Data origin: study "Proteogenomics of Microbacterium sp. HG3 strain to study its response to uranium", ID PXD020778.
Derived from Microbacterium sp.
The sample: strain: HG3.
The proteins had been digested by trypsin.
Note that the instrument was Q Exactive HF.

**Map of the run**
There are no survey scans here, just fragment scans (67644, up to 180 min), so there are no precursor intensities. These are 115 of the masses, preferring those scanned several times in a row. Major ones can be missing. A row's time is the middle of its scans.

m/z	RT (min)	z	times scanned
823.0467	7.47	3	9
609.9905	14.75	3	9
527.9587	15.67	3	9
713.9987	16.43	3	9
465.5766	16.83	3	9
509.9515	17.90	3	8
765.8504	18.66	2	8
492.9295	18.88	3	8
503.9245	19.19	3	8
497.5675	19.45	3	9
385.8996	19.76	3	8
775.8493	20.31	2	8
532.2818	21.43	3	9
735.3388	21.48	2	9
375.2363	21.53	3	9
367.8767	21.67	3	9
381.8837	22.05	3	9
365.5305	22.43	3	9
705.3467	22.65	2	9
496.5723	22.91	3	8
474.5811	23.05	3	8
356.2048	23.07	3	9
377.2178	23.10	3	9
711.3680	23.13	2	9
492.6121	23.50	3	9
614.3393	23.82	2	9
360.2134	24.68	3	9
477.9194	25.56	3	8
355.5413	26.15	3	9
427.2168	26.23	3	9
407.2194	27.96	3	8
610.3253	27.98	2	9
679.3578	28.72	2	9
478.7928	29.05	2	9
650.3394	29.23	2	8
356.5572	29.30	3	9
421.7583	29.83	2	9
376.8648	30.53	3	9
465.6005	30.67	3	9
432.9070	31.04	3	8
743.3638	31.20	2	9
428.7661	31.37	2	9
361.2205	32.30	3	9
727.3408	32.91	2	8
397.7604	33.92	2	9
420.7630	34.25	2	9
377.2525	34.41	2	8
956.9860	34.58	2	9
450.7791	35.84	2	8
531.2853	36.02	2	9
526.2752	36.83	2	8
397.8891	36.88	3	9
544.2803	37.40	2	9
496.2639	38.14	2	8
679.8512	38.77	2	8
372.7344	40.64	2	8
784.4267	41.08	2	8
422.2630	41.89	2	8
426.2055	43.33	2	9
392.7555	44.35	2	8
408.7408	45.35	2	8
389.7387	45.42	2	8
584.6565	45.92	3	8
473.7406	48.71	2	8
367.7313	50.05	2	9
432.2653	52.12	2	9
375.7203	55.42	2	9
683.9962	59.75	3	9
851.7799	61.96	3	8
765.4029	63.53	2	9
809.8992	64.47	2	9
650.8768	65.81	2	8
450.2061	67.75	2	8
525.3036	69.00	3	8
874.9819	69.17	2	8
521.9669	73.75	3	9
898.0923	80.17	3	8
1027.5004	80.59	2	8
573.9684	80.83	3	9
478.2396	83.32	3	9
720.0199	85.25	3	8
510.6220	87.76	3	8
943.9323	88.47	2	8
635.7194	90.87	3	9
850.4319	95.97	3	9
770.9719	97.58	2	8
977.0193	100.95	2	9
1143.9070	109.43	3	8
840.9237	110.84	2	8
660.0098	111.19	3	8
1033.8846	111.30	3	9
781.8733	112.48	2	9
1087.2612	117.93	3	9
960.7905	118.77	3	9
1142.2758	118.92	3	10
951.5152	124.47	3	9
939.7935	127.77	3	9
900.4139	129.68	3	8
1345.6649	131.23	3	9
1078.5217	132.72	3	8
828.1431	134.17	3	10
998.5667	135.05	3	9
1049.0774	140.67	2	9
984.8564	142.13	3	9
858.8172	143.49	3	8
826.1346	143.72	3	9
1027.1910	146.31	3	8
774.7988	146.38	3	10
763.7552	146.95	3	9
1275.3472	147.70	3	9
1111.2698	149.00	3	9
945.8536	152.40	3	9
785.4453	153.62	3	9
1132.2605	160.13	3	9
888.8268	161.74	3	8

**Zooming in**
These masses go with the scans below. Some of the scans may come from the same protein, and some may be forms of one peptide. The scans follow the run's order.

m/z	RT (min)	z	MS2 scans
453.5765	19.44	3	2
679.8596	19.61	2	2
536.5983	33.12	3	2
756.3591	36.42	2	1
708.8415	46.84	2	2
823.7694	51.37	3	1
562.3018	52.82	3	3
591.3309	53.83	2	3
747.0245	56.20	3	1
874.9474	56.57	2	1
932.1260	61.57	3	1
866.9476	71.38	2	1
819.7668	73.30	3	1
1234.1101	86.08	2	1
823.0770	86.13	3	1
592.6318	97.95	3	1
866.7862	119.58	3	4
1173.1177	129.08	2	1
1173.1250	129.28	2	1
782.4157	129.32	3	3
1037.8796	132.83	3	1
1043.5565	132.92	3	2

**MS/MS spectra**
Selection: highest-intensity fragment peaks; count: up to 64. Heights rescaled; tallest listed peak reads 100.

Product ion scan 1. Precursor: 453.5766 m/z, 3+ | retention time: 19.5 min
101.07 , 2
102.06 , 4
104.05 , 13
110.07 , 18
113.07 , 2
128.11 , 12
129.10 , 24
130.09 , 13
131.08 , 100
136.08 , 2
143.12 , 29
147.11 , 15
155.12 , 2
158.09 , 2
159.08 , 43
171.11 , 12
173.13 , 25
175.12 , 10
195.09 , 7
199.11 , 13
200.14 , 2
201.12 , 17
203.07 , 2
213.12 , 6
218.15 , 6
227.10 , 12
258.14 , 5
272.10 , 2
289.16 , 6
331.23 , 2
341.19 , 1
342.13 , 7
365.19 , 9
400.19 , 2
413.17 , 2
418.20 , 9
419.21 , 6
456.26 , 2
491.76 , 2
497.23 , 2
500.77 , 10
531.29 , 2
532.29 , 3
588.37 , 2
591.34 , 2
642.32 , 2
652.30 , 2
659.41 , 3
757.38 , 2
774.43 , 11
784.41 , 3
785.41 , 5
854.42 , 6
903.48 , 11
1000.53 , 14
Possible sequences:
#1 SAVTPEDAKELAK [firm]
From: Cell division protein FtsK (MLI01_16240, A0A4Y4B7H6, Microbacterium maritypicum)
Peak labels:
imm(E) 102.06
y1-H2O 129.10
y1-NH3 130.09
a2 131.08
internal-AV-CO 143.12
y1 147.11
b2 159.08
internal-AV 171.11
internal-TP 199.11
y2-H2O 200.14
y2-NH3 201.12
y2 218.15
internal-PE 227.10
b3 258.14
y3 331.23
internal-PED 342.13
internal-PEDA 413.17
y9-H2O++ 491.76
y9++ 500.77
y5 588.37
y6 659.41
y7 774.43
y8 903.48
y9 1000.53

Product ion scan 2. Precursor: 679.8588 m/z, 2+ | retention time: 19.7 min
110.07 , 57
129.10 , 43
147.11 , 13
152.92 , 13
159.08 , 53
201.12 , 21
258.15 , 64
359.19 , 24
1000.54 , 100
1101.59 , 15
The same neutral mass as scan 1, at another charge and at about the same time. Recurring here: that scan's b2, b3, y1 and y9.
Possible sequences:
#1 SAVTPEDAKELAK [good]
From: Cell division protein FtsK (MLI01_16240, A0A4Y4B7H6, Microbacterium maritypicum)
Peak labels:
y1-H2O 129.10
y1 147.11
b2 159.08
y2-NH3 201.12
b3 258.15
b4 359.19
y9 1000.54
y10 1101.59

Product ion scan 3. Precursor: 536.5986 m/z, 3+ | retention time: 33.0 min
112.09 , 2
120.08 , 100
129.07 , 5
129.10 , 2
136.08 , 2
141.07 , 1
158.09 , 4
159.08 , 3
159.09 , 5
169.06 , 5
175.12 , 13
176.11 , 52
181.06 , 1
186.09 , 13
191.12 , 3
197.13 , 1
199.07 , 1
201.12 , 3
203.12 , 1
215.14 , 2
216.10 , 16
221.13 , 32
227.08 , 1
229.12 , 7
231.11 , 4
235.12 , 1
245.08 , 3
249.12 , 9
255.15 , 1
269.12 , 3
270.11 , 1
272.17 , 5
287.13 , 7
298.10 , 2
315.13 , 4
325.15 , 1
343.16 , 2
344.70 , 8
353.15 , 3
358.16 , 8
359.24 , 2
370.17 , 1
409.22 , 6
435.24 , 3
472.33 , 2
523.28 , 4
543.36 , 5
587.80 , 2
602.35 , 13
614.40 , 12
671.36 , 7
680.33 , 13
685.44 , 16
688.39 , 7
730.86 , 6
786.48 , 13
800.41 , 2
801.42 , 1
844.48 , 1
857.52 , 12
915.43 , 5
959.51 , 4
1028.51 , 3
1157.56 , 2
Possible sequences:
#1 FTGQELDEPRYPR [firm]
From: Cell division protein FtsK (MLI01_16240, A0A4Y4B7H6, Microbacterium maritypicum)
Peak labels:
imm(R-NH3) 112.09
imm(F) 120.08
imm(Y) 136.08
internal-TG-H2O 141.07
y1-NH3 158.09
internal-TG 159.08
y1 175.12
internal-GQ 186.09
a2 221.13
b2-H2O 231.11
internal-DE 245.08
b2 249.12
y2-NH3 255.15
internal-TGQ-H2O 269.12
y2 272.17
internal-TGQ 287.13
internal-GQE 315.13
y5++ 344.70
y6++ 409.22
y3 435.24
y8++ 523.28
y9++ 587.80
y5-NH3 671.36
y11++ 680.33
y5 688.39
y12++ 730.86
y6-NH3 800.41
y7-NH3 915.43
y8-NH3 1028.51
y9-NH3 1157.56
Apparently also in the isolation window: IDEIPVSATK [z=2] - b2 229.12, b3 358.16, y6 602.35, y8 844.48, y9 959.51

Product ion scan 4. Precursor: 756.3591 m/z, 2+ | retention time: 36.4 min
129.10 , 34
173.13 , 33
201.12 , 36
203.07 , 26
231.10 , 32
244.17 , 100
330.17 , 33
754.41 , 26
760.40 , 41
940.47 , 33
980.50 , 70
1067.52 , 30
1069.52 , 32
Possible sequences:
#1 LSDESGYAM[+15.9949]LNAPK [good]
From: Cell division protein FtsK (MLI01_16240, A0A4Y4B7H6, Microbacterium maritypicum)
Peak labels:
y1-H2O 129.10
a2 173.13
b2 201.12
internal-SD 203.07
y2 244.17
y7 760.40
y9 980.50
y10 1067.52
Apparently also in the isolation window: TEVIEGEPMTLHR [z=2] - b2 231.10, b3 330.17, y6 754.41, y8 940.47, y9 1069.52

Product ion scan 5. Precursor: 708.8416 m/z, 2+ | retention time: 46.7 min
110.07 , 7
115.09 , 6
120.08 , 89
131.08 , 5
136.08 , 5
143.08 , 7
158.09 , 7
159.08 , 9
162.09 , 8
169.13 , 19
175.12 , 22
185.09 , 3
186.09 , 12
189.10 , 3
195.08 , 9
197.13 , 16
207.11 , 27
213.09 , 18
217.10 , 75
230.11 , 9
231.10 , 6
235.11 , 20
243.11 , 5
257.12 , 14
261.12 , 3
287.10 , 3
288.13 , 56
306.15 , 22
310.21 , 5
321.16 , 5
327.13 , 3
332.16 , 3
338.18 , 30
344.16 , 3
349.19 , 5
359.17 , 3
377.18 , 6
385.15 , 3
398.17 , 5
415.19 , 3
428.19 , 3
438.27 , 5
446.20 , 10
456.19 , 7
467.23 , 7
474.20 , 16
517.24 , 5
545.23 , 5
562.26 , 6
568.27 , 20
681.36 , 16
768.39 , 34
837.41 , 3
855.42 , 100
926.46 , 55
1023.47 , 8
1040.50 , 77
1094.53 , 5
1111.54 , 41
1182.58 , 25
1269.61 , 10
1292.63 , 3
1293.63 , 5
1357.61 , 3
Possible sequences:
#1 FSAANASSLTEYR [firm]
From: Cell division protein FtsK (MLI01_16240, A0A4Y4B7H6, Microbacterium maritypicum)
Peak labels:
internal-AA-CO 115.09
imm(F) 120.08
internal-SA-CO 131.08
imm(Y) 136.08
internal-AA 143.08
y1-NH3 158.09
internal-SA 159.08
y1 175.12
internal-AN 186.09
a2 207.11
internal-TE-H2O 213.09
b2-H2O 217.10
internal-SAA 230.11
internal-TE 231.10
b2 235.11
internal-AAN 257.12
b3-H2O 288.13
b3 306.15
y2-NH3 321.16
y2 338.18
internal-SAAN 344.16
a4 349.19
b4-H2O 359.17
b4 377.18
y3 467.23
b5-NH3 474.20
b6-NH3 545.23
b6 562.26
y4 568.27
y5 681.36
y6 768.39
y7-H2O 837.41
y7 855.42
y8 926.46
y9-NH3 1023.47
y9 1040.50
y10 1111.54
y11 1182.58
y12 1269.61

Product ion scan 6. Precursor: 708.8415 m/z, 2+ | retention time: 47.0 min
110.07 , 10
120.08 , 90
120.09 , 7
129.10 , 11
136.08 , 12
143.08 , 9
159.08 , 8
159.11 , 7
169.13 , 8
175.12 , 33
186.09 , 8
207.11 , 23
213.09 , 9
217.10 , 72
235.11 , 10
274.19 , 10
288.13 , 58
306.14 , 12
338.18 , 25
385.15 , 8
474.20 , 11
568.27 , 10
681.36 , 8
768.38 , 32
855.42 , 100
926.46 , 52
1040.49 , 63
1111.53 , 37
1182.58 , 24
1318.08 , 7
The same precursor as scan 5 and at about the same time. The peaks in common include that scan's y4, y5, y6, y7, y8, y9, y10 and y11.
Possible sequences:
#1 FSAANASSLTEYR [firm]
From: Cell division protein FtsK (MLI01_16240, A0A4Y4B7H6, Microbacterium maritypicum)
Peak labels:
imm(F) 120.08
imm(Y) 136.08
internal-AA 143.08
internal-SA 159.08
y1 175.12
internal-AN 186.09
a2 207.11
b2-H2O 217.10
b2 235.11
b3-H2O 288.13
b3 306.14
y2 338.18
b5-NH3 474.20
y4 568.27
y5 681.36
y6 768.38
y7 855.42
y8 926.46
y9 1040.49
y10 1111.53
y11 1182.58

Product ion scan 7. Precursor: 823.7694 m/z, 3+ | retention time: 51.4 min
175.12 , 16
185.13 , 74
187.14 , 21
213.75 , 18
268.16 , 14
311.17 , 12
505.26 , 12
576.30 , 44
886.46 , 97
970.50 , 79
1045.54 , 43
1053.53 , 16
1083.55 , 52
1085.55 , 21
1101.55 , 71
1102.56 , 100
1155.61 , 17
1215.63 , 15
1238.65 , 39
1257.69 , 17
Possible sequences:
#1 AIVDGRETQIATLGGTPNVAEQTK [good]
From: Cell division protein FtsK (MLI01_16240, A0A4Y4B7H6, Microbacterium maritypicum)
Peak labels:
b2 185.13
internal-PNV 311.17
y4 505.26
y5 576.30
y8 886.46
b9 970.50
y11 1101.55
b22-H2O++ 1102.56

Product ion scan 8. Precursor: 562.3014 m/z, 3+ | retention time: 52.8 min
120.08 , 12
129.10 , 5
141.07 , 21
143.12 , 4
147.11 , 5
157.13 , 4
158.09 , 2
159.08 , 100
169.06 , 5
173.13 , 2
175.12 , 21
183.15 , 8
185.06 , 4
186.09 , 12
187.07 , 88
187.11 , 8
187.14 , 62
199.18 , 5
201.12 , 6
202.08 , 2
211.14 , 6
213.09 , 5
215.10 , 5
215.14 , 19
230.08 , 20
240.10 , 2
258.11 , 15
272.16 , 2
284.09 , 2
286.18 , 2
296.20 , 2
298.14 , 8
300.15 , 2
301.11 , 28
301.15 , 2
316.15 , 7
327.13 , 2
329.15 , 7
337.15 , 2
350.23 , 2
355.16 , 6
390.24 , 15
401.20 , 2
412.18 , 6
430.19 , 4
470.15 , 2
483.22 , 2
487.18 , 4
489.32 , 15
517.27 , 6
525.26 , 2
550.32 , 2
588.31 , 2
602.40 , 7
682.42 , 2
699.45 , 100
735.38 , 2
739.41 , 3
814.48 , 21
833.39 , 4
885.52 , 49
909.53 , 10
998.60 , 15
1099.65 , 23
Possible sequences:
#1 DAANDVTIADPLVSKR [firm]
From: Cell division protein FtsK (MLI01_16240, A0A4Y4B7H6, Microbacterium maritypicum)
Peak labels:
y1-NH3 158.09
a2 159.08
b2-H2O 169.06
internal-VT-CO 173.13
y1 175.12
internal-PL-CO 183.15
internal-AN 186.09
b2 187.07
internal-VS 187.11
internal-TI-CO 187.14
internal-VT 201.12
internal-ND-CO 202.08
internal-PL 211.14
internal-DP 213.09
internal-DV 215.10
internal-TI 215.14
internal-ND 230.08
b3-H2O 240.10
b3 258.11
internal-TIA 286.18
internal-DVT-H2O 298.14
internal-IAD 300.15
internal-AND 301.11
internal-DVT 316.15
internal-NDV 329.15
y6++ 350.23
y3 390.24
internal-TIAD 401.20
internal-NDVT 430.19
b5-NH3 470.15
b5 487.18
y4 489.32
y10++ 550.32
y5 602.40
y6-NH3 682.42
y6 699.45
y7 814.48
y8 885.52
y9 998.60
y10 1099.65

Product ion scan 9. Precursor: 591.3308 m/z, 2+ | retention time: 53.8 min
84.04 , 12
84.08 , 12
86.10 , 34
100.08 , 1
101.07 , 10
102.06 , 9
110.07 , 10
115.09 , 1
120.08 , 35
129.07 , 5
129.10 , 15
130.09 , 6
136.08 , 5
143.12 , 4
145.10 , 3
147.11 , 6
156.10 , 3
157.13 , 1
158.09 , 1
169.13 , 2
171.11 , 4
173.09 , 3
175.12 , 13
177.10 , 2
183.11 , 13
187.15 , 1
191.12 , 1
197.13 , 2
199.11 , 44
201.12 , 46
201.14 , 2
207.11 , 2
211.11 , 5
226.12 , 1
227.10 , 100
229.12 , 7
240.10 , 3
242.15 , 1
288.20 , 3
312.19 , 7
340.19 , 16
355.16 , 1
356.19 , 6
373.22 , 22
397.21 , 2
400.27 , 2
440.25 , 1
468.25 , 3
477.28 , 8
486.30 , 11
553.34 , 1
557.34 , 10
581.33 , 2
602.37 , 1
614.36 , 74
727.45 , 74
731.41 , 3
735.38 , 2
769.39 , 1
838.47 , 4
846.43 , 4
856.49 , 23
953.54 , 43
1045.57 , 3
Possible sequences:
#1 EVPEIGALPTR [firm]
From: Cell division protein FtsK (MLI01_16240, A0A4Y4B7H6, Microbacterium maritypicum)
Peak labels:
imm(E-H2O) 84.04
imm(L/I) 86.10
internal-GA-CO 101.07
a1 102.06
internal-GA 129.07
internal-IG-CO 143.12
y1-NH3 158.09
internal-VP-CO 169.13
internal-IG 171.11
y1 175.12
internal-VP 197.13
internal-PT 199.11
a2 201.12
b2-H2O 211.11
internal-PE 227.10
b2 229.12
internal-IGA 242.15
internal-LPT 312.19
internal-PEI 340.19
y3-NH3 356.19
y3 373.22
internal-PEIG 397.21
internal-PEIGA 468.25
y9++ 477.28
y4 486.30
y5 557.34
internal-PEIGAL 581.33
y6 614.36
y7 727.45
y8-H2O 838.47
y8 856.49
y9 953.54

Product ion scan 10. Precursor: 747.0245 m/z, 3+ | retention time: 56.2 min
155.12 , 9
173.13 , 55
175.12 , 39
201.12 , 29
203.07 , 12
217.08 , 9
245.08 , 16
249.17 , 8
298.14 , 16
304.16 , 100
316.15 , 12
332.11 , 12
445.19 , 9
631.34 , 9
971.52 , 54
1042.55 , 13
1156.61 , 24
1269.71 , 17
Possible sequences:
#1 LSDESGYAM[+15.9949]LNAPKDVLDER [good]
From: Cell division protein FtsK (MLI01_16240, A0A4Y4B7H6, Microbacterium maritypicum)
Peak labels:
a2 173.13
y1 175.12
b2 201.12
internal-SD 203.07
internal-ES 217.08
internal-DE 245.08
b3-H2O 298.14
y2 304.16
b3 316.15
internal-SDE 332.11
b4 445.19
y5 631.34
y8 971.52
y9 1042.55

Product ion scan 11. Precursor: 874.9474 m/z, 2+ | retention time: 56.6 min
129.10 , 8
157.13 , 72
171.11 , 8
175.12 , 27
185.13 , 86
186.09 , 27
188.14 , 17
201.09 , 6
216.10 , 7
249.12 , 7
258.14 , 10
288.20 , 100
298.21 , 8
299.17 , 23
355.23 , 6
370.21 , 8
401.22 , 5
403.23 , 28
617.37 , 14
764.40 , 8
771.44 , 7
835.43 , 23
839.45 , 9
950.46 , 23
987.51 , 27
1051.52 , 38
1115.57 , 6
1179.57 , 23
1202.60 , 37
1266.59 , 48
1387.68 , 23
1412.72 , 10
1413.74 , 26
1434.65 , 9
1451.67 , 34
Possible sequences:
#1 AIIGQSQTDAM[+15.9949]TLDLR [firm]
From: Cell division protein FtsK (MLI01_16240, A0A4Y4B7H6, Microbacterium maritypicum)
Peak labels:
a2 157.13
internal-IG 171.11
y1 175.12
b2 185.13
internal-GQ 186.09
internal-QS 216.10
y2 288.20
b3 298.21
internal-IGQ 299.17
b4 355.23
y3 403.23
y5 617.37
y6 764.40
y7-CH4SO 771.44
y7 835.43
y8 950.46
y9-CH4SO 987.51
y9 1051.52
y10-CH4SO 1115.57
y10 1179.57
y11-CH4SO 1202.60
y11 1266.59
y13-CH4SO 1387.68
y13-NH3 1434.65
y13 1451.67

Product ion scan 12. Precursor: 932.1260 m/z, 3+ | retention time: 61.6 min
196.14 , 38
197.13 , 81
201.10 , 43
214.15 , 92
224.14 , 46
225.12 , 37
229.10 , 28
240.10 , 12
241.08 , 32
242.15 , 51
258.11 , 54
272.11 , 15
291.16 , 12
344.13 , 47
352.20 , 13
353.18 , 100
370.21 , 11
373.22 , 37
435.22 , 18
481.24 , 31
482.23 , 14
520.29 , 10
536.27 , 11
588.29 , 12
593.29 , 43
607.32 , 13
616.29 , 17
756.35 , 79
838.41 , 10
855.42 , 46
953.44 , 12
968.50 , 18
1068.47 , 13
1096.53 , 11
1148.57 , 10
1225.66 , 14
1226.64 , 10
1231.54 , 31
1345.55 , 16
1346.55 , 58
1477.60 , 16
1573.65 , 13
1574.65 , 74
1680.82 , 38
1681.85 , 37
Possible sequences:
#1 QLQEPAYFHPDKDGSLLVYGTSGSGK [good]
From: Cell division protein FtsK (MLI01_16240, A0A4Y4B7H6, Microbacterium maritypicum)
Peak labels:
a2 214.15
b2-H2O 224.14
b2-NH3 225.12
internal-QE-H2O 240.10
b2 242.15
internal-QE 258.11
y3 291.16
b3-H2O 352.20
b3-NH3 353.18
b3 370.21
y5 435.22
b4-H2O 481.24
b4-NH3 482.23
y6 536.27
y7 593.29
y8 756.35
y9 855.42
y10 968.50
b9-H2O 1096.53
y22++ 1148.57
y13 1225.66
y17 1680.82

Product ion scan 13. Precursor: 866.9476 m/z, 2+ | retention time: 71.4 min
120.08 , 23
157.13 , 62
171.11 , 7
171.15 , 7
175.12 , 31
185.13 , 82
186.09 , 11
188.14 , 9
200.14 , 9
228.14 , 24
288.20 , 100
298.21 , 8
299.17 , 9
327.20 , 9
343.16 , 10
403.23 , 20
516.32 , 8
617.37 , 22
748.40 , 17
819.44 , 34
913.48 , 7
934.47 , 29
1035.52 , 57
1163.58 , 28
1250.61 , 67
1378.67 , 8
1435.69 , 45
Compared with scan 11, this peptide measures about 16.00 Da lighter. The peaks in common include scan 11's b2, b3, y1, y2, y3 and y5. Shifted by that mass: that scan's y6 to 748.40, y7 to 819.44, y8 to 934.47, y9 to 1035.52, y10 to 1163.58.
Possible sequences:
#1 AIIGQSQTDAMTLDLR [firm]
From: Cell division protein FtsK (MLI01_16240, A0A4Y4B7H6, Microbacterium maritypicum)
Peak labels:
a2 157.13
internal-IG 171.11
y1 175.12
b2 185.13
internal-GQ 186.09
y2 288.20
b3 298.21
internal-IGQ 299.17
y3 403.23
y4 516.32
y5 617.37
y6 748.40
y7 819.44
y8 934.47
y9 1035.52
y10 1163.58
y11 1250.61
y12 1378.67
y13 1435.69

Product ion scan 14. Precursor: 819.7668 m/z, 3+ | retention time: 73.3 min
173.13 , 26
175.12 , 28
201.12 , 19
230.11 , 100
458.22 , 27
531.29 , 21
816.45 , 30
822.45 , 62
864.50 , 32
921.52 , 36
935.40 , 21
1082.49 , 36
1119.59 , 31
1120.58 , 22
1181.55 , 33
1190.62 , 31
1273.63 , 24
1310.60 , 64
Possible sequences:
#1 RPAAPLTDVVVM[+15.9949]ADSTATIADVAR selected as M+1 [good]
From: Cell division protein FtsK (MLI01_16240, A0A4Y4B7H6, Microbacterium maritypicum)
Peak labels:
y1 175.12
y5 531.29
y8 816.45
b8 822.45
b9 921.52
y12 1190.62

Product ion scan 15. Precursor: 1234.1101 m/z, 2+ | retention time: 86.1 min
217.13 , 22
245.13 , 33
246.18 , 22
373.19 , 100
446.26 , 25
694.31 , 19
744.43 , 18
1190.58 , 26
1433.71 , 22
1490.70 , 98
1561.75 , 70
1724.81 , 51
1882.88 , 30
Possible sequences:
#1 LVPFQSAYAGGWTTDEAQVAEVK [good]
From: Cell division protein FtsK (MLI01_16240, A0A4Y4B7H6, Microbacterium maritypicum)
Peak labels:
internal-PF-CO 217.13
internal-PF 245.13
y2 246.18
internal-PFQ 373.19
y4 446.26
y7 744.43
y11 1190.58
y13 1433.71
y14 1490.70
y15 1561.75
y16 1724.81
y18 1882.88

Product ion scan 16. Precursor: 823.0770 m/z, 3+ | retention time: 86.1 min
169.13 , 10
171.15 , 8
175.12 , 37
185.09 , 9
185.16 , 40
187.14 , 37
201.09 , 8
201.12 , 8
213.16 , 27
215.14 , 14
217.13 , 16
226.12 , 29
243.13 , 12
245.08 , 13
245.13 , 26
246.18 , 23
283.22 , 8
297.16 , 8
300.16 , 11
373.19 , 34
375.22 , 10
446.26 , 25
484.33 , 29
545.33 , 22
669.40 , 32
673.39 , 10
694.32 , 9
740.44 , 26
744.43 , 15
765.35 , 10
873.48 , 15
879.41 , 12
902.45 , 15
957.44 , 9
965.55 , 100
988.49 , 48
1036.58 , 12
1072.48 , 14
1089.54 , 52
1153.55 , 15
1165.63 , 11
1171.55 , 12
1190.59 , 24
Same neutral mass as scan 15, in a different charge state and at about the same time. The peaks in common include that scan's y2, y4, y7 and y11.
Possible sequences:
#1 LVPFQSAYAGGWTTDEAQVAEVK [firm]
From: Cell division protein FtsK (MLI01_16240, A0A4Y4B7H6, Microbacterium maritypicum)
Peak labels:
a2 185.16
b2 213.16
y2 246.18
internal-VAE 300.16
internal-PFQ 373.19
y3 375.22
y4 446.26
y5 545.33
y6 673.39
internal-PFQSAY 694.32
y7 744.43
y8 873.48
y9 988.49
y10 1089.54
y11 1190.59

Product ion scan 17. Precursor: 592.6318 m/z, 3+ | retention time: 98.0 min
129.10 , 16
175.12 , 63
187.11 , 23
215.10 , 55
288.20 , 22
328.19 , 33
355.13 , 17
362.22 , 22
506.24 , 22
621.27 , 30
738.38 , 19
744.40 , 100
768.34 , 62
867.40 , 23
Possible sequences:
#1 QNEVPAVAVVFDEAMR selected as M+1 [good]
From: Cell division protein FtsK (MLI01_16240, A0A4Y4B7H6, Microbacterium maritypicum)
Peak labels:
y1 175.12
b3-NH3 355.13
y4 506.24
y5 621.27
b7 738.38
y6 768.34
y7 867.40

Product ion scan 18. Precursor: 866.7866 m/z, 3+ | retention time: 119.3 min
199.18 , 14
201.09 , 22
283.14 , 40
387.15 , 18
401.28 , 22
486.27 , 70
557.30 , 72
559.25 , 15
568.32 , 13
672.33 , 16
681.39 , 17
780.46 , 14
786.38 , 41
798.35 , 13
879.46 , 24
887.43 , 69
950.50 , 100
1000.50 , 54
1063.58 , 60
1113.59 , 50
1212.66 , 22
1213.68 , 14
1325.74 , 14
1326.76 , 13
Possible sequences:
#1 AAEDATFPGQTAILVIITNDAPVDR [good]
From: Cell division protein FtsK (MLI01_16240, A0A4Y4B7H6, Microbacterium maritypicum)
Peak labels:
internal-AE 201.09
internal-PGQ 283.14
b4 387.15
y4 486.27
y5 557.30
b6 559.25
y6 672.33
y7 786.38
y8 887.43
y9 1000.50
y10 1113.59
y11 1212.66
y12 1325.74

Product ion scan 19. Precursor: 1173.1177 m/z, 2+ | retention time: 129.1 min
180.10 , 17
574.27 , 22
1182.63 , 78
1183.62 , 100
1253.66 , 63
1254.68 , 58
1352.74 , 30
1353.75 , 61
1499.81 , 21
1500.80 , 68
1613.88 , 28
Possible sequences:
#1 GADVGVYALFVAPVVEALPAAC[+57.0215]R [tentative]
From: a variant or close relative of Cell division protein FtsK (MLI01_16240, A0A4Y4B7H6, Microbacterium maritypicum), if the peptide is right
Peak labels:
y5 574.27
y11 1182.63
y11 13C 1183.62
y12 1253.66
y13 1352.74
y14 1499.81

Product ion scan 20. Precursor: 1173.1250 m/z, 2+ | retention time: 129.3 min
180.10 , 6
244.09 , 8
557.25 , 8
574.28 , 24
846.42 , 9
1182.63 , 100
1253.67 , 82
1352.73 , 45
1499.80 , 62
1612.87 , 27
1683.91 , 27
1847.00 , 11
Possible sequences:
#1 GADVGVYALFVAPVVEALPAAC[+57.0215]R [good]
From: a variant or close relative of Cell division protein FtsK (MLI01_16240, A0A4Y4B7H6, Microbacterium maritypicum)
Peak labels:
b3 244.09
y5-NH3 557.25
y5 574.28
b9 846.42
y11 1182.63
y12 1253.67
y13 1352.73
y14 1499.80
y15 1612.87
y16 1683.91
y17 1847.00

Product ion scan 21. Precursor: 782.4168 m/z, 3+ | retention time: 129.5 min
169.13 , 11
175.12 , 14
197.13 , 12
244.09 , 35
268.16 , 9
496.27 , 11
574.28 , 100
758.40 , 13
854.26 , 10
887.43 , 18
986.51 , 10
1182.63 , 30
Same neutral mass as scan 20, in a different charge state and at about the same time. The peaks in common include that scan's b3, y5 and y11.
Possible sequences:
#1 GADVGVYALFVAPVVEALPAAC[+57.0215]R [good]
From: a variant or close relative of Cell division protein FtsK (MLI01_16240, A0A4Y4B7H6, Microbacterium maritypicum)
Peak labels:
internal-PV-CO 169.13
y1 175.12
internal-PV 197.13
b3 244.09
internal-VAP 268.16
y5 574.28
y7 758.40
y8 887.43
y9 986.51
y11 1182.63

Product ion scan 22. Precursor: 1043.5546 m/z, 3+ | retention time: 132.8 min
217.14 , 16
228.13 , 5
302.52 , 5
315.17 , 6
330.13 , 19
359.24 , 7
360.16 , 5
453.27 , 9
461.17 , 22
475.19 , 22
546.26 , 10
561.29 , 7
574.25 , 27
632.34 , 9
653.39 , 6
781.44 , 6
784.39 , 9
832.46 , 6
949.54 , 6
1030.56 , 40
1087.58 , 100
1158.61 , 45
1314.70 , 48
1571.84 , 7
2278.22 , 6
Possible sequences:
#1 MIDDVP[+15.9949]ILESLQSVGSIGVAGPTSLASDALR selected as M+1 [good]
From: Cell division protein FtsK (MLI01_16240, A0A4Y4B7H6, Microbacterium maritypicum)
Peak labels:
a2 217.14
internal-GVA 228.13
internal-QSV 315.17
internal-DDV 330.13
y3 359.24
b3 360.16
b4 475.19
a5 546.26
y5 561.29
b5 574.25
y6 632.34
y8 832.46
y10 1030.56
y11 1087.58
y12 1158.61
y14 1314.70
y17 1571.84

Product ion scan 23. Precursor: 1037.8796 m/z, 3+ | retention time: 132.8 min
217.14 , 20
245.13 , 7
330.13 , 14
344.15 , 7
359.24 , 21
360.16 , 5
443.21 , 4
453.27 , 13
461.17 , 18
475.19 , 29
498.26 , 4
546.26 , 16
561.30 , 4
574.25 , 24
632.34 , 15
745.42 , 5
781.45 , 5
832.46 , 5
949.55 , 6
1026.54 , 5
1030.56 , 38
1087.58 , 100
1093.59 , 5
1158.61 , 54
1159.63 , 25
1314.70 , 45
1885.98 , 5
Possible sequences:
#1 MIDDVPILESLQSVGSIGVAGPTSLASDALR [good]
From: Cell division protein FtsK (MLI01_16240, A0A4Y4B7H6, Microbacterium maritypicum)
Peak labels:
a2 217.14
b2 245.13
internal-DDV 330.13
internal-IDD 344.15
y3 359.24
b3 360.16
internal-IDDV 443.21
internal-PILE 453.27
b4 475.19
a5 546.26
y5 561.30
b5 574.25
y6 632.34
y7 745.42
y8 832.46
y10 1030.56
y11 1087.58
y12 1158.61
y14 1314.70
y20 1885.98

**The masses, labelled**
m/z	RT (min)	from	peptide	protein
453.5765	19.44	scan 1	SAVTPEDAKELAK	Cell division protein FtsK (A0A4Y4B7H6)
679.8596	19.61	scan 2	SAVTPEDAKELAK	Cell division protein FtsK (A0A4Y4B7H6)
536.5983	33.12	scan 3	FTGQELDEPRYPR	Cell division protein FtsK (A0A4Y4B7H6)
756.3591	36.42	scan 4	LSDESGYAM[+15.9949]LNAPK	Cell division protein FtsK (A0A4Y4B7H6)
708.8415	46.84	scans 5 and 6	FSAANASSLTEYR	Cell division protein FtsK (A0A4Y4B7H6)
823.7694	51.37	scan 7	AIVDGRETQIATLGGTPNVAEQTK	Cell division protein FtsK (A0A4Y4B7H6)
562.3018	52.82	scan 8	DAANDVTIADPLVSKR	Cell division protein FtsK (A0A4Y4B7H6)
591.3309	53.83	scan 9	EVPEIGALPTR	Cell division protein FtsK (A0A4Y4B7H6)
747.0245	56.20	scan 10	LSDESGYAM[+15.9949]LNAPKDVLDER	Cell division protein FtsK (A0A4Y4B7H6)
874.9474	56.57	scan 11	AIIGQSQTDAM[+15.9949]TLDLR	Cell division protein FtsK (A0A4Y4B7H6)
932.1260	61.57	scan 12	QLQEPAYFHPDKDGSLLVYGTSGSGK	Cell division protein FtsK (A0A4Y4B7H6)
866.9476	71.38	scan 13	AIIGQSQTDAMTLDLR	Cell division protein FtsK (A0A4Y4B7H6)
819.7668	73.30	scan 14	RPAAPLTDVVVM[+15.9949]ADSTATIADVAR selected as M+1	Cell division protein FtsK (A0A4Y4B7H6)
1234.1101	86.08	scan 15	LVPFQSAYAGGWTTDEAQVAEVK	Cell division protein FtsK (A0A4Y4B7H6)
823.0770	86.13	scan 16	LVPFQSAYAGGWTTDEAQVAEVK	Cell division protein FtsK (A0A4Y4B7H6)
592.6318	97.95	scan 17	QNEVPAVAVVFDEAMR selected as M+1	Cell division protein FtsK (A0A4Y4B7H6)
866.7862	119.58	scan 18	AAEDATFPGQTAILVIITNDAPVDR	Cell division protein FtsK (A0A4Y4B7H6)
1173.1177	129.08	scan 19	GADVGVYALFVAPVVEALPAAC[+57.0215]R (uncertain)	a variant or close relative of Cell division protein FtsK (A0A4Y4B7H6), if the peptide is right
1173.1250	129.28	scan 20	GADVGVYALFVAPVVEALPAAC[+57.0215]R	a variant or close relative of Cell division protein FtsK (A0A4Y4B7H6)
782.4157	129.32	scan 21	GADVGVYALFVAPVVEALPAAC[+57.0215]R	a variant or close relative of Cell division protein FtsK (A0A4Y4B7H6)
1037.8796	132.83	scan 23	MIDDVPILESLQSVGSIGVAGPTSLASDALR	Cell division protein FtsK (A0A4Y4B7H6)
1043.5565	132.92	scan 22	MIDDVP[+15.9949]ILESLQSVGSIGVAGPTSLASDALR selected as M+1	Cell division protein FtsK (A0A4Y4B7H6)

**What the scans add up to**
- Scans 1, 2, 3, 4, 5, 6, 7, 8, 9, 10, 11, 12, 13, 14, 15, 16, 17, 18, 20, 21, 22 and 23: 16 peptides of Cell division protein FtsK (MLI01_16240, A0A4Y4B7H6, Microbacterium maritypicum) or of its close relatives. Scan 19 may belong here too.